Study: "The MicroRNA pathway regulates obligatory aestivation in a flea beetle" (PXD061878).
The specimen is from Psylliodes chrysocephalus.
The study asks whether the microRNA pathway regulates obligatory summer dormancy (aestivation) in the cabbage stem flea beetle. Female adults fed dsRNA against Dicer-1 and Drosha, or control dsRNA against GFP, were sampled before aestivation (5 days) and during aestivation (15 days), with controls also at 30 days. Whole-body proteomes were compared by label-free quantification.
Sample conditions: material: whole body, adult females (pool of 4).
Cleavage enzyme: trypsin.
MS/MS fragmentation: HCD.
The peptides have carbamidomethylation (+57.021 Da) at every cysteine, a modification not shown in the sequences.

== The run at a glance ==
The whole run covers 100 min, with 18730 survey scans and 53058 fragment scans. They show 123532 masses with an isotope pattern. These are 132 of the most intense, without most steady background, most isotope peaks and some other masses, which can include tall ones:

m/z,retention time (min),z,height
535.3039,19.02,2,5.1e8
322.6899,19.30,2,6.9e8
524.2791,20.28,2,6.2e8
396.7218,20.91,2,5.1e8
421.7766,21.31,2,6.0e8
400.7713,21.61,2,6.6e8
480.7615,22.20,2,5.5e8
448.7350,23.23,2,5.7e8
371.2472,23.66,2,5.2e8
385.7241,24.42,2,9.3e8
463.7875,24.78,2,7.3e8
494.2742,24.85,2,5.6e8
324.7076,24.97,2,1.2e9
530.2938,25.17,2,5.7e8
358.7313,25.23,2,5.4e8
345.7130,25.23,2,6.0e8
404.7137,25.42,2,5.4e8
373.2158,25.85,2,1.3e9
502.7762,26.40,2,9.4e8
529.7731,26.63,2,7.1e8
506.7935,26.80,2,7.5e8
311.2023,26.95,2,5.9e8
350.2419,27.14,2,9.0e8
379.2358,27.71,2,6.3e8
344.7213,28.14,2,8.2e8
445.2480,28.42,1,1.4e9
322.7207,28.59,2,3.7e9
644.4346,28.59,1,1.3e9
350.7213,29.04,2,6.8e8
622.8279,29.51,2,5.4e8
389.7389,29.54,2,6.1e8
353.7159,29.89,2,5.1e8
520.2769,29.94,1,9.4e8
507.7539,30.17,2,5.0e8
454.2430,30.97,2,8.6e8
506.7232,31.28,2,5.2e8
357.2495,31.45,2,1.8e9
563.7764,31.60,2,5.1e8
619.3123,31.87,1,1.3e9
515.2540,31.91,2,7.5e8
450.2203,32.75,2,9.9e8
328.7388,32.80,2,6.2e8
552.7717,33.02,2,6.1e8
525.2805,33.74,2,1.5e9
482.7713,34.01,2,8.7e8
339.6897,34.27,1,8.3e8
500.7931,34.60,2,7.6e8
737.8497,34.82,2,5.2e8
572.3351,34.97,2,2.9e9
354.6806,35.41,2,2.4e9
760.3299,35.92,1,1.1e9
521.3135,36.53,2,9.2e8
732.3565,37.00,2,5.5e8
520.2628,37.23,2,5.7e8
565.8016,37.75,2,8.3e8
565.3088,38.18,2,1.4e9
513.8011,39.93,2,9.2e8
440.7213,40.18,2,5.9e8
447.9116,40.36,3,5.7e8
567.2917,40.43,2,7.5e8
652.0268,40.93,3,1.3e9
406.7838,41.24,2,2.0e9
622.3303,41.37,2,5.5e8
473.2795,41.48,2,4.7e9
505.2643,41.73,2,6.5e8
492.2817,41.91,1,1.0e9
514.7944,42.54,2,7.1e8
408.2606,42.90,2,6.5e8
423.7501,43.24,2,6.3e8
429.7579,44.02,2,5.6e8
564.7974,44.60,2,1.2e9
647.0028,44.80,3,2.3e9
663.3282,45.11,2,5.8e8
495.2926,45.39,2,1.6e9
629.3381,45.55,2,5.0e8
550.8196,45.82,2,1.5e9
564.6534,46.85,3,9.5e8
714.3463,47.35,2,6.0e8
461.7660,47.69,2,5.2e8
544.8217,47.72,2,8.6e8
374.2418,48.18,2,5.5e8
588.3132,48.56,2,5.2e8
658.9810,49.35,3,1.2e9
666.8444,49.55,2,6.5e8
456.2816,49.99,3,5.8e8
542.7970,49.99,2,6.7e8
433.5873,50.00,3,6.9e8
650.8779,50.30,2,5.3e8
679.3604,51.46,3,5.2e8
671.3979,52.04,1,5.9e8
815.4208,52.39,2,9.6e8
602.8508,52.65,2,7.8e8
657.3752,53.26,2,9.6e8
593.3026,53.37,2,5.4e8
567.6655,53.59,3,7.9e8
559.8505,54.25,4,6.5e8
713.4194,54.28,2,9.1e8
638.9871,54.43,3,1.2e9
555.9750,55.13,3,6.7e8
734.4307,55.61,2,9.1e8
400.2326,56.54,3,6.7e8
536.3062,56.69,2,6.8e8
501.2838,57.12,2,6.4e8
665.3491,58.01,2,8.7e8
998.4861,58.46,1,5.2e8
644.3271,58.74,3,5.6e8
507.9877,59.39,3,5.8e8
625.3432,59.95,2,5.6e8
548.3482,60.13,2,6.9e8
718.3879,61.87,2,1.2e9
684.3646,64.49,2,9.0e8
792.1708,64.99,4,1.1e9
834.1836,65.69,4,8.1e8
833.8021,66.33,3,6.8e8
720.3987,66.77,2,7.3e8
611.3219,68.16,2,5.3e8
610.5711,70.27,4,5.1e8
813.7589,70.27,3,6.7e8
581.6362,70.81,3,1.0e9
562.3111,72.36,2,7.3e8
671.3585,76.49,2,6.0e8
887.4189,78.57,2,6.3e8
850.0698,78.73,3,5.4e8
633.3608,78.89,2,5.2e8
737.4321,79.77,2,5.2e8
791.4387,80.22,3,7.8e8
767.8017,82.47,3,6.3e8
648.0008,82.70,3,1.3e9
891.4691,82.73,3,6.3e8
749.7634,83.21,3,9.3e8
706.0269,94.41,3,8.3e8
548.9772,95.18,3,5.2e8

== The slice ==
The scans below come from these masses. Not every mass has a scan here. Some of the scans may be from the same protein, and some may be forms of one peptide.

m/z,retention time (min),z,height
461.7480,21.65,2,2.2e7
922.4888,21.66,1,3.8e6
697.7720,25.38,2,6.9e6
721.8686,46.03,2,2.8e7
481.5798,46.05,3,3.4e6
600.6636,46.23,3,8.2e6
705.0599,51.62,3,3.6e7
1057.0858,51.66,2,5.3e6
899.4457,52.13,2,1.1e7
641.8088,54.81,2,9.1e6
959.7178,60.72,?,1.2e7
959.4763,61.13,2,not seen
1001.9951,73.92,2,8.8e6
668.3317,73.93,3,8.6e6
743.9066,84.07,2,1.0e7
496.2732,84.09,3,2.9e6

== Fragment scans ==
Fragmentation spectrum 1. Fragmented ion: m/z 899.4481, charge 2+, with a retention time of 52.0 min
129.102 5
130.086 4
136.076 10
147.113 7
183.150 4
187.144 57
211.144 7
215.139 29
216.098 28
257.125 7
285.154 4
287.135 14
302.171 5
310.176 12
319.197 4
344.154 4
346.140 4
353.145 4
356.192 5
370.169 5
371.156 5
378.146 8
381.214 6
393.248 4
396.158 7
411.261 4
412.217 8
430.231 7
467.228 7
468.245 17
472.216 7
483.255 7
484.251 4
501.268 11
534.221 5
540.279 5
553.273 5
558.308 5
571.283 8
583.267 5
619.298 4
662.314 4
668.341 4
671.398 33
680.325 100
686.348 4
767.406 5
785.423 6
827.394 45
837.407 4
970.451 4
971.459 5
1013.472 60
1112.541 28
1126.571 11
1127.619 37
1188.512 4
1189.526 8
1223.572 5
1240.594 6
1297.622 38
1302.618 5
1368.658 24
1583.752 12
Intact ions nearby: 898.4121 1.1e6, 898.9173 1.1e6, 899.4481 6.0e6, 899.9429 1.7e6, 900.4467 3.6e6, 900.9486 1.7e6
Fragment annotation:
m/z 147.113: y1+
m/z 310.176: y2+
m/z 381.214: y3+
m/z 468.245: y4+
m/z 583.267: y5+
m/z 680.325: y6+
m/z 827.394: y7+
m/z 1013.472: y8+
m/z 1112.541: y9+
m/z 1240.594: y10+
m/z 1297.622: y11+
m/z 1368.658: y12+
m/z 1583.752: y14+
m/z 215.139: b2+
m/z 302.171: b3+
m/z 430.231: b4+
m/z 501.268: b5+
m/z 686.348: b7+
m/z 785.423: b8+
m/z 129.102: y1-H2O+
m/z 130.086: y1-NH3+
m/z 662.314: y6-H2O+
m/z 1223.572: y10-NH3+
m/z 412.217: b4-H2O+
m/z 483.255: b5-H2O+
m/z 540.279: b6-H2O+
m/z 668.341: b7-H2O+
m/z 767.406: b8-H2O+
m/z 187.144: a2+
m/z 216.098: int. SQ
m/z 257.125: int. QAG
m/z 285.154: int. GQV
m/z 287.135: int. SQA
m/z 344.154: int. SQAG
m/z 356.192: int. AGQV
m/z 371.156: int. PDSA
m/z 534.221: int. PDSAY
m/z 136.076: imm Y
ID: TISQAGQVWFPDSAYK
P(correct): 99%
Next best: none
From: Acetyl-CoA carboxylase (PSYICH_LOCUS350, A0A9P0CJ11)

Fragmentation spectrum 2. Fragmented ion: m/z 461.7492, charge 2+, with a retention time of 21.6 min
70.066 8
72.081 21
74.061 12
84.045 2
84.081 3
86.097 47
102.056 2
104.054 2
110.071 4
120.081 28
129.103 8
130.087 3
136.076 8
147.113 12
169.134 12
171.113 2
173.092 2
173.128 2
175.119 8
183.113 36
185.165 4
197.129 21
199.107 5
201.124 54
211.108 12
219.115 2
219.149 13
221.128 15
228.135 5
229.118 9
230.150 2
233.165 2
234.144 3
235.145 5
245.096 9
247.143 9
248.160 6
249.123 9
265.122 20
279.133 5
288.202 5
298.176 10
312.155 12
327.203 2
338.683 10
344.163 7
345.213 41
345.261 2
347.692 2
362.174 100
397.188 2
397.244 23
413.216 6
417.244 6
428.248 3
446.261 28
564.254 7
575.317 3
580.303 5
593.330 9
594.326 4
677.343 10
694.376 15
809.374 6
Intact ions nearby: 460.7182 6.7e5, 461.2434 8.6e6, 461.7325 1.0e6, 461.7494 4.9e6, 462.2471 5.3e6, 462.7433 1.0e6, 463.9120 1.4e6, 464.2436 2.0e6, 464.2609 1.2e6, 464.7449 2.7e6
Fragment annotation:
m/z 147.113: y1+
m/z 248.160: y2+
m/z 345.213: y3+
m/z 446.261: y4+
m/z 593.330: y5+
m/z 694.376: y6+
m/z 347.692: y6++
m/z 229.118: b2+
m/z 129.103: y1-H2O+
m/z 130.087: y1-NH3+
m/z 230.150: y2-H2O+
m/z 327.203: y3-H2O+
m/z 428.248: y4-H2O+
m/z 575.317: y5-H2O+
m/z 338.683: y6-H2O++
m/z 211.108: b2-H2O+
m/z 312.155: b3-H2O+
m/z 102.056: a1+
m/z 201.124: a2+
m/z 70.066: imm P
m/z 72.081: imm V
m/z 74.061: imm T
m/z 84.045: imm E-H2O
m/z 84.081: imm K-NH3
m/z 120.081: imm F
ID: EVTFTPTK
P(correct): 99%
Next best: none
From: Acetyl-CoA carboxylase (PSYICH_LOCUS350, A0A9P0CJ11)

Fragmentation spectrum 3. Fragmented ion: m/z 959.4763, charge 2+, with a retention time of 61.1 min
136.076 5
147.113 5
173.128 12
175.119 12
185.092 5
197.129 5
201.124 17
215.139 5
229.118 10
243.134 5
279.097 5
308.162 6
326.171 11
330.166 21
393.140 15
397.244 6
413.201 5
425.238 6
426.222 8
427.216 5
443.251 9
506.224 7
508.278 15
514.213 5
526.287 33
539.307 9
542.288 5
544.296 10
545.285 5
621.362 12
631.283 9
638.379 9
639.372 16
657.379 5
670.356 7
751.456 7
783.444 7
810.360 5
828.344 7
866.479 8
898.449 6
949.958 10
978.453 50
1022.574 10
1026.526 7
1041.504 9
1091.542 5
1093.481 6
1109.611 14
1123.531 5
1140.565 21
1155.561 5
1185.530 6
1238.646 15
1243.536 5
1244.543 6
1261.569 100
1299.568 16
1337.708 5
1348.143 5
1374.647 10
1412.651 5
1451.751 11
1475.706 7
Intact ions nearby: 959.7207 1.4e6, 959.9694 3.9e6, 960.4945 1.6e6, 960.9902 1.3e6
Fragment annotation:
m/z 147.113: y1+
m/z 810.360: y7+
m/z 978.453: y9+
m/z 1093.481: y10+
m/z 1261.569: y12+
m/z 631.283: y12++
m/z 1374.647: y13+
m/z 1475.706: y14+
m/z 201.124: b2+
m/z 330.166: b3+
m/z 443.251: b4+
m/z 544.296: b5+
m/z 657.379: b6+
m/z 1244.543: y12-NH3+
m/z 425.238: b4-H2O+
m/z 526.287: b5-H2O+
m/z 639.372: b6-H2O+
m/z 173.128: a2+
m/z 197.129: int. LT-H2O
m/z 215.139: int. LT
m/z 229.118: int. VE
m/z 243.134: int. EL
ID: TVELTLPADPANFDSEAK
P(correct): 99%
Next best: none
From: Acetyl-CoA carboxylase (PSYICH_LOCUS350, A0A9P0CJ11)

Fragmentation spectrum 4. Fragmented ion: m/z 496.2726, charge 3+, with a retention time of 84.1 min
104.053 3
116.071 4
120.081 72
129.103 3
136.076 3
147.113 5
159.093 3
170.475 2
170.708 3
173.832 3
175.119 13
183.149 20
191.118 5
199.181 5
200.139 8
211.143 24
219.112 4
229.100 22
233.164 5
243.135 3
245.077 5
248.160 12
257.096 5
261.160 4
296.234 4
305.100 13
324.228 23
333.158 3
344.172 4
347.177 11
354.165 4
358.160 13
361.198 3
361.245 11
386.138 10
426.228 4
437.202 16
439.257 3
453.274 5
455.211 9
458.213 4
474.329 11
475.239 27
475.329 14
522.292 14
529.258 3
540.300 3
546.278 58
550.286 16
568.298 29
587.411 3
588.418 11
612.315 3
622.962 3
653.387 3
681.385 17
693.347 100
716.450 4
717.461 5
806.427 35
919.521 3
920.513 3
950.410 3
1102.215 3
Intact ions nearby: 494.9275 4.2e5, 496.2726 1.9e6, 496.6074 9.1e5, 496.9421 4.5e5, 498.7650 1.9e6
Fragment annotation:
m/z 175.119: y1+
m/z 361.198: y2+
m/z 475.239: y3+
m/z 546.278: y4+
m/z 693.347: y5+
m/z 347.177: y5++
m/z 806.427: y6+
m/z 919.521: y7+
m/z 245.077: b2+
m/z 358.160: b3+
m/z 455.211: b4+
m/z 568.298: b5+
m/z 681.385: b6+
m/z 344.172: y2-NH3+
m/z 458.213: y3-NH3+
m/z 437.202: b4-H2O+
m/z 550.286: b5-H2O+
m/z 540.300: a5+
m/z 653.387: a6+
m/z 183.149: int. LP-CO
m/z 191.118: int. FA-CO
m/z 211.143: int. LP
m/z 219.112: int. FA
m/z 233.164: int. IF-CO
m/z 261.160: int. IF
m/z 324.228: int. LPL
m/z 333.158: int. FAN
m/z 439.257: int. DLPL
m/z 120.081: imm F
m/z 159.093: imm W
ID: EDLPLIIFANWR
P(correct): 99%
Next best: none
From: Acetyl-CoA carboxylase (PSYICH_LOCUS350, A0A9P0CJ11)

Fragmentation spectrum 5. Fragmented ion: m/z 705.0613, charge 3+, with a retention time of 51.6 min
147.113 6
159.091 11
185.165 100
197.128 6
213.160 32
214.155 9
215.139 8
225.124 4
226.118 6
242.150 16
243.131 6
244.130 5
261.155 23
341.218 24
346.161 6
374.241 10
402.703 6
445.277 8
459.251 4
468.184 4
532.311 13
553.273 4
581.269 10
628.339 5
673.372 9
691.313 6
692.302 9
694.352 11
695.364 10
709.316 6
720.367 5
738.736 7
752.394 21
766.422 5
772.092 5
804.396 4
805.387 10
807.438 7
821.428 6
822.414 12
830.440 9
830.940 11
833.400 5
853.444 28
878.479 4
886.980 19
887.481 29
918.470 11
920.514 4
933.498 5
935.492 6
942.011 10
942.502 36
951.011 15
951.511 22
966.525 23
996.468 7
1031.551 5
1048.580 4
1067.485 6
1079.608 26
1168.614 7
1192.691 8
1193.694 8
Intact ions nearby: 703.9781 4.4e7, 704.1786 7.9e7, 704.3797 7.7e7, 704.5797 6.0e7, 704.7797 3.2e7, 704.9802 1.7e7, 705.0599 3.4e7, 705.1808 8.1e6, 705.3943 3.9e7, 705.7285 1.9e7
Fragment annotation:
m/z 147.113: y1+
m/z 261.155: y2+
m/z 374.241: y3+
m/z 445.277: y4+
m/z 532.311: y5+
m/z 752.394: y7+
m/z 853.444: y8+
m/z 966.525: y9+
m/z 1079.608: y10+
m/z 1192.691: y11+
m/z 830.440: y15++
m/z 886.980: y16++
m/z 951.011: y17++
m/z 213.160: b2+
m/z 341.218: b3+
m/z 244.130: y2-NH3+
m/z 821.428: y15-H2O++
m/z 942.011: y17-H2O++
m/z 942.502: y17-NH3++
m/z 185.165: a2+
m/z 197.128: int. LT-H2O
m/z 214.155: int. IQ-CO
m/z 215.139: int. LT
m/z 242.150: int. IQ
m/z 468.184: int. ENSH
m/z 830.940: y15++ M+1
m/z 887.481: y16++ M+1
m/z 951.511: y17++ M+1
m/z 1193.694: y11+ M+1
ID: VIQIENSHIILTGYSALNK
P(correct): 99%
Next best: none
From: Acetyl-CoA carboxylase (PSYICH_LOCUS350, A0A9P0CJ11)

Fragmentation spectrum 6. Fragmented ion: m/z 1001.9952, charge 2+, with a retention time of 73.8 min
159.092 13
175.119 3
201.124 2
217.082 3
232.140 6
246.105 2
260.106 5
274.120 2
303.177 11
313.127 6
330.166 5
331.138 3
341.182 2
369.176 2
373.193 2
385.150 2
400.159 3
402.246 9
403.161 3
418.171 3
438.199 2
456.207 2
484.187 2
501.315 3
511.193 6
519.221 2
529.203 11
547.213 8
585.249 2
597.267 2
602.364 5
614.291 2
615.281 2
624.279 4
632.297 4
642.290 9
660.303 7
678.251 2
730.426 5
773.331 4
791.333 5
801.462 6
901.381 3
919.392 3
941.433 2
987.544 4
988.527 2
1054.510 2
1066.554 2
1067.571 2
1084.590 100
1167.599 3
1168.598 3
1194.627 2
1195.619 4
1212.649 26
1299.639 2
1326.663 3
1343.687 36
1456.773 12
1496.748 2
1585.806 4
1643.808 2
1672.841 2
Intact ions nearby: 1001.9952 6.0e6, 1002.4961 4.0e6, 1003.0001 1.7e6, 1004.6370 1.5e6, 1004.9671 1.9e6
Fragment annotation:
m/z 175.119: y1+
m/z 232.140: y2+
m/z 303.177: y3+
m/z 402.246: y4+
m/z 501.315: y5+
m/z 602.364: y6+
m/z 730.426: y7+
m/z 801.462: y8+
m/z 987.544: y9+
m/z 1084.590: y10+
m/z 1212.649: y11+
m/z 1343.687: y12+
m/z 1456.773: y13+
m/z 1585.806: y14+
m/z 1672.841: y15+
m/z 331.138: b3+
m/z 418.171: b4+
m/z 547.213: b5+
m/z 660.303: b6+
m/z 791.333: b7+
m/z 919.392: b8+
m/z 1067.571: y10-NH3+
m/z 1194.627: y11-H2O+
m/z 1195.619: y11-NH3+
m/z 1326.663: y12-NH3+
m/z 313.127: b3-H2O+
m/z 400.159: b4-H2O+
m/z 529.203: b5-H2O+
m/z 642.290: b6-H2O+
m/z 773.331: b7-H2O+
m/z 901.381: b8-H2O+
m/z 519.221: a5+
m/z 201.124: int. TV
m/z 217.082: int. SE
m/z 260.106: int. MQ
m/z 274.120: int. SW
m/z 330.166: int. SEI
m/z 373.193: int. IMQ
m/z 385.150: int. WSE-H2O
m/z 403.161: int. WSE
m/z 159.092: imm W
ID: GSWSEIMQPWAQTVVAGR
P(correct): 99%
Next best: none
From: Acetyl-CoA carboxylase (PSYICH_LOCUS350, A0A9P0CJ11)

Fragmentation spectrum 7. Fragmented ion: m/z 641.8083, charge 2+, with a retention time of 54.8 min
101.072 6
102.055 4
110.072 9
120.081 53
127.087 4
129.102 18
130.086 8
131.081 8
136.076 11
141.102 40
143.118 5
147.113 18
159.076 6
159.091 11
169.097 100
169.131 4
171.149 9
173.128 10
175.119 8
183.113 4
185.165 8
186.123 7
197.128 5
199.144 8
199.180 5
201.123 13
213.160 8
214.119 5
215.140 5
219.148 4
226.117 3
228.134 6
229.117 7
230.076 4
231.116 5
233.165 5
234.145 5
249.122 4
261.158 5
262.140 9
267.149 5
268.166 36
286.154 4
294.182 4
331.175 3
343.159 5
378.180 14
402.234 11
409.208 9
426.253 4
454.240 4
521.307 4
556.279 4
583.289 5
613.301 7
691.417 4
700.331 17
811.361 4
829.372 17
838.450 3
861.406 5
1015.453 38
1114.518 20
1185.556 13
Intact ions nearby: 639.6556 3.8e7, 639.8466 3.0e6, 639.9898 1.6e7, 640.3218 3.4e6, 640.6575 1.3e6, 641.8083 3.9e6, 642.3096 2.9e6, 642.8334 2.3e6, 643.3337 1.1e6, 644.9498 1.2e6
Fragment annotation:
m/z 147.113: y1+
m/z 262.140: y2+
m/z 409.208: y3+
m/z 556.279: y4+
m/z 613.301: y5+
m/z 700.331: y6+
m/z 829.372: y7+
m/z 1015.453: y8+
m/z 1114.518: y9+
m/z 1185.556: y10+
m/z 169.097: b2+
m/z 268.166: b3+
m/z 454.240: b4+
m/z 583.289: b5+
m/z 129.102: y1-H2O+
m/z 130.086: y1-NH3+
m/z 811.361: y7-H2O+
m/z 141.102: a2+
m/z 426.253: a4+
m/z 286.154: int. VW
m/z 102.055: imm E
m/z 120.081: imm F
m/z 159.091: imm W
ID: PAVWESGFFDK
P(correct): 99%
Next best: none
From: Acetyl-CoA carboxylase (PSYICH_LOCUS350, A0A9P0CJ11)

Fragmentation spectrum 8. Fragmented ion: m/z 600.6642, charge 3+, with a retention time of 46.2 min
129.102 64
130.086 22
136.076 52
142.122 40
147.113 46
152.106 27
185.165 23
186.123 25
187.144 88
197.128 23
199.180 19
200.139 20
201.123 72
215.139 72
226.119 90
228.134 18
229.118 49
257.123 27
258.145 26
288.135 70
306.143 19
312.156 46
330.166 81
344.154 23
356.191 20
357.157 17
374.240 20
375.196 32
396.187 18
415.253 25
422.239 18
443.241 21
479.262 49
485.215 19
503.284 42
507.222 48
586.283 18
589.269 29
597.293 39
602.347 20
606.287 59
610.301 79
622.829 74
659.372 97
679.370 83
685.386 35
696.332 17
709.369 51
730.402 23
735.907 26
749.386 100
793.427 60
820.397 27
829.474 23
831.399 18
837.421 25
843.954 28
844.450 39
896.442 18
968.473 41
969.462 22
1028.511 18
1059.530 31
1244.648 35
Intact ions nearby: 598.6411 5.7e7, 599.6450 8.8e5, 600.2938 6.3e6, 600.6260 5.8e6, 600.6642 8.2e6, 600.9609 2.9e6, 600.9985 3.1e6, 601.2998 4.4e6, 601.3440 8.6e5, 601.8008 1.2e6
Fragment annotation:
m/z 147.113: y1+
m/z 374.240: y3+
m/z 503.284: y4+
m/z 602.347: y5+
m/z 659.372: y6+
m/z 829.474: y8+
m/z 1059.530: y10+
m/z 1244.648: y12+
m/z 622.829: y12++
m/z 679.370: y13++
m/z 735.907: y14++
m/z 793.427: y15++
m/z 843.954: y16++
m/z 215.139: b2+
m/z 330.166: b3+
m/z 129.102: y1-H2O+
m/z 130.086: y1-NH3+
m/z 197.128: b2-H2O+
m/z 312.156: b3-H2O+
m/z 187.144: a2+
m/z 228.134: int. GLG
m/z 844.450: y16++ M+1
ID: LTDIIGKDDGLGVENLK
P(correct): 99%
Next best: none
From: Acetyl-CoA carboxylase (PSYICH_LOCUS350, A0A9P0CJ11)
Further peaks fit a co-eluting peptide: YSQQVPQMQVMGFQK, charge 3, m/z 600.29; its peaks: y3+ 422.239, y4+ 479.262, b4+ 507.222, b5+ 606.287, y5+ 610.301, y6+ 709.369, b7+ 831.399, y8+ 968.473

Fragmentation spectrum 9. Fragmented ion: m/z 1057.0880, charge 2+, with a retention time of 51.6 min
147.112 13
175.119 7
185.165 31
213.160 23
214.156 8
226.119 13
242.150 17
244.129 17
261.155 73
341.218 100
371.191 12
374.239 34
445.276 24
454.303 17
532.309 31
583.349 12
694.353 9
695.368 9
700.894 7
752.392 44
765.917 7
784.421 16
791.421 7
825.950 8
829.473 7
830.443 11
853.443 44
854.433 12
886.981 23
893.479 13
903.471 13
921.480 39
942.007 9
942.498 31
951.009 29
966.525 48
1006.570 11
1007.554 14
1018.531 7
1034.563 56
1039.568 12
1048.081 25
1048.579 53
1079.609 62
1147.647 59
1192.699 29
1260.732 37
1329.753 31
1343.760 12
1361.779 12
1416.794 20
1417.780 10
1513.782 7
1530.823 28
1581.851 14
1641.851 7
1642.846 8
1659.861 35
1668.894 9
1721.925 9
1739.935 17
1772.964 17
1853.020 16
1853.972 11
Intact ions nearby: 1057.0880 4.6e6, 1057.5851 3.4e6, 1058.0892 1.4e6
The same neutral mass as scan 5, in a different charge state and at about the same time. Recurring here: scan 5's y7+, y8+, y9+, y10+, y11+, y15++, y16++ and y17++.
Fragment annotation:
m/z 147.112: y1+
m/z 261.155: y2+
m/z 374.239: y3+
m/z 445.276: y4+
m/z 532.309: y5+
m/z 695.368: y6+
m/z 752.392: y7+
m/z 853.443: y8+
m/z 966.525: y9+
m/z 1079.609: y10+
m/z 1192.699: y11+
m/z 1329.753: y12+
m/z 1416.794: y13+
m/z 1530.823: y14+
m/z 765.917: y14++
m/z 1659.861: y15+
m/z 830.443: y15++
m/z 1772.964: y16+
m/z 886.981: y16++
m/z 951.009: y17++
m/z 1007.554: y18++
m/z 213.160: b2+
m/z 341.218: b3+
m/z 454.303: b4+
m/z 583.349: b5+
m/z 784.421: b7+
m/z 921.480: b8+
m/z 1034.563: b9+
m/z 1147.647: b10+
m/z 1260.732: b11+
m/z 1361.779: b12+
m/z 1581.851: b14+
m/z 1668.894: b15+
m/z 1739.935: b16+
m/z 1853.020: b17+
m/z 244.129: y2-NH3+
m/z 1641.851: y15-H2O+
m/z 1642.846: y15-NH3+
m/z 942.007: y17-H2O++
m/z 942.498: y17-NH3++
m/z 903.471: b8-H2O+
m/z 1343.760: b12-H2O+
m/z 700.894: b13-H2O++
m/z 825.950: b15-H2O++
m/z 1721.925: b16-H2O+
m/z 185.165: a2+
m/z 893.479: a8+
m/z 1006.570: a9+
m/z 1048.081: precursor-H2O++
m/z 1048.579: precursor-NH3++
m/z 214.156: int. IQ-CO
m/z 242.150: int. IQ
m/z 371.191: int. QIE
ID: VIQIENSHIILTGYSALNK
P(correct): 99%
Next best: none
From: Acetyl-CoA carboxylase (PSYICH_LOCUS350, A0A9P0CJ11)

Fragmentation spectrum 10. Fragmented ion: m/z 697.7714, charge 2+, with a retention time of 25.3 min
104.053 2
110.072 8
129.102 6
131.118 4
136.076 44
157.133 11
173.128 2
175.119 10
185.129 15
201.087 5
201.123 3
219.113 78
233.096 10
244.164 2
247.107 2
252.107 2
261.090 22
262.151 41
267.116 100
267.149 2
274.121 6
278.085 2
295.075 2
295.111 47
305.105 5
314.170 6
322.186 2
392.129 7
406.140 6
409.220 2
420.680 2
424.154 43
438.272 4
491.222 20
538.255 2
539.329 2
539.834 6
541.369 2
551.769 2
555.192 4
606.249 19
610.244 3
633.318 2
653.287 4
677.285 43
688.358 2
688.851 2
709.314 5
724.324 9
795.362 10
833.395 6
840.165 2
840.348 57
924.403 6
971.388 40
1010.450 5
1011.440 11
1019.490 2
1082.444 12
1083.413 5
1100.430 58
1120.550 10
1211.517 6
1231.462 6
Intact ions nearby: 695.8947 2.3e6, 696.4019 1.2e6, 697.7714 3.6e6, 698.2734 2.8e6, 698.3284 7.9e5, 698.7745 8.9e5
Fragment annotation:
m/z 175.119: y1+
m/z 262.151: y2+
m/z 491.222: y4+
m/z 606.249: y5+
m/z 677.285: y6+
m/z 840.348: y7+
m/z 420.680: y7++
m/z 971.388: y8+
m/z 1100.430: y9+
m/z 1231.462: y10+
m/z 295.111: b2+
m/z 424.154: b3+
m/z 555.192: b4+
m/z 1083.413: y9-NH3+
m/z 406.140: b3-H2O+
m/z 267.116: a2+
m/z 233.096: int. ME-CO
m/z 261.090: int. ME
m/z 392.129: int. MEM
m/z 104.053: imm M
m/z 136.076: imm Y
ID: YMEMYADNDSR
P(correct): 99%
Next best: none
From: Acetyl-CoA carboxylase (PSYICH_LOCUS350, A0A9P0CJ11)

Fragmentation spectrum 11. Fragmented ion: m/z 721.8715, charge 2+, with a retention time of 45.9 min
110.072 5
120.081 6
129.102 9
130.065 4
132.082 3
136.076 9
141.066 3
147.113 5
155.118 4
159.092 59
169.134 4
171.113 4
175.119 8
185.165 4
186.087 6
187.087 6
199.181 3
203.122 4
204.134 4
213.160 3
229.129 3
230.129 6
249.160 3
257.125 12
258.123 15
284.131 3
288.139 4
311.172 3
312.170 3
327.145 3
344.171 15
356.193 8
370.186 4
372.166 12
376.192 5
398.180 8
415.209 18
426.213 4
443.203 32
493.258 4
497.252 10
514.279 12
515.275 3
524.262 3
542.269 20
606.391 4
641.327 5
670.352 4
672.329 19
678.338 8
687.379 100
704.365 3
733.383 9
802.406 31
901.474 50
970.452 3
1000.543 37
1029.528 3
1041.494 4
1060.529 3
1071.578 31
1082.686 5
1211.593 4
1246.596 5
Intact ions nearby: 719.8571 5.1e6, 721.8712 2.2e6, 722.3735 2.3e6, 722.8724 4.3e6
Fragment annotation:
m/z 175.119: y1+
m/z 376.192: y3+
m/z 687.379: y6+
m/z 802.406: y7+
m/z 901.474: y8+
m/z 1000.543: y9+
m/z 1071.578: y10+
m/z 186.087: b3+
m/z 372.166: b4+
m/z 443.203: b5+
m/z 542.269: b6+
m/z 670.352: y6-NH3+
m/z 524.262: b6-H2O+
m/z 344.171: a4+
m/z 415.209: a5+
m/z 514.279: a6+
m/z 171.113: int. AV
m/z 230.129: int. AW-CO
m/z 258.123: int. AW
m/z 159.092: imm W
ID: GGAWAVVDPTINSR
P(correct): 99%
Next best: none
From: Acetyl-CoA carboxylase (PSYICH_LOCUS350, A0A9P0CJ11)

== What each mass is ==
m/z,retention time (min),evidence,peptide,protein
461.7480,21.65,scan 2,EVTFTPTK,Acetyl-CoA carboxylase (A0A9P0CJ11)
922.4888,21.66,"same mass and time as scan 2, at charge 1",EVTFTPTK,Acetyl-CoA carboxylase (A0A9P0CJ11)
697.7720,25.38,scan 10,YMEMYADNDSR,Acetyl-CoA carboxylase (A0A9P0CJ11)
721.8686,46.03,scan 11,GGAWAVVDPTINSR,Acetyl-CoA carboxylase (A0A9P0CJ11)
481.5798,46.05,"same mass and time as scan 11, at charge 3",GGAWAVVDPTINSR,Acetyl-CoA carboxylase (A0A9P0CJ11)
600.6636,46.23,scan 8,LTDIIGKDDGLGVENLK,Acetyl-CoA carboxylase (A0A9P0CJ11)
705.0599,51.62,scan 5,VIQIENSHIILTGYSALNK,Acetyl-CoA carboxylase (A0A9P0CJ11)
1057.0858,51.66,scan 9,VIQIENSHIILTGYSALNK,Acetyl-CoA carboxylase (A0A9P0CJ11)
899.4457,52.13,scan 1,TISQAGQVWFPDSAYK,Acetyl-CoA carboxylase (A0A9P0CJ11)
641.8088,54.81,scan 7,PAVWESGFFDK,Acetyl-CoA carboxylase (A0A9P0CJ11)
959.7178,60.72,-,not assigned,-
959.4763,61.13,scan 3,TVELTLPADPANFDSEAK,Acetyl-CoA carboxylase (A0A9P0CJ11)
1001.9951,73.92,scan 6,GSWSEIMQPWAQTVVAGR,Acetyl-CoA carboxylase (A0A9P0CJ11)
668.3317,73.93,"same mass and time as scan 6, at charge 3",GSWSEIMQPWAQTVVAGR,Acetyl-CoA carboxylase (A0A9P0CJ11)
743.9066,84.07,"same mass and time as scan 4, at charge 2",EDLPLIIFANWR,Acetyl-CoA carboxylase (A0A9P0CJ11)
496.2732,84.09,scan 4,EDLPLIIFANWR,Acetyl-CoA carboxylase (A0A9P0CJ11)

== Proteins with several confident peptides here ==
- Scans 1, 2, 3, 4, 5, 6, 7, 8, 9, 10 and 11: 10 peptides of Acetyl-CoA carboxylase (PSYICH_LOCUS350, A0A9P0CJ11). These scans cover residues 1851-1867, 1907-1925, 1991-1998, 2016-2044, 2061-2094, 2105-2116 and 2159-2183 of its 2444 residues.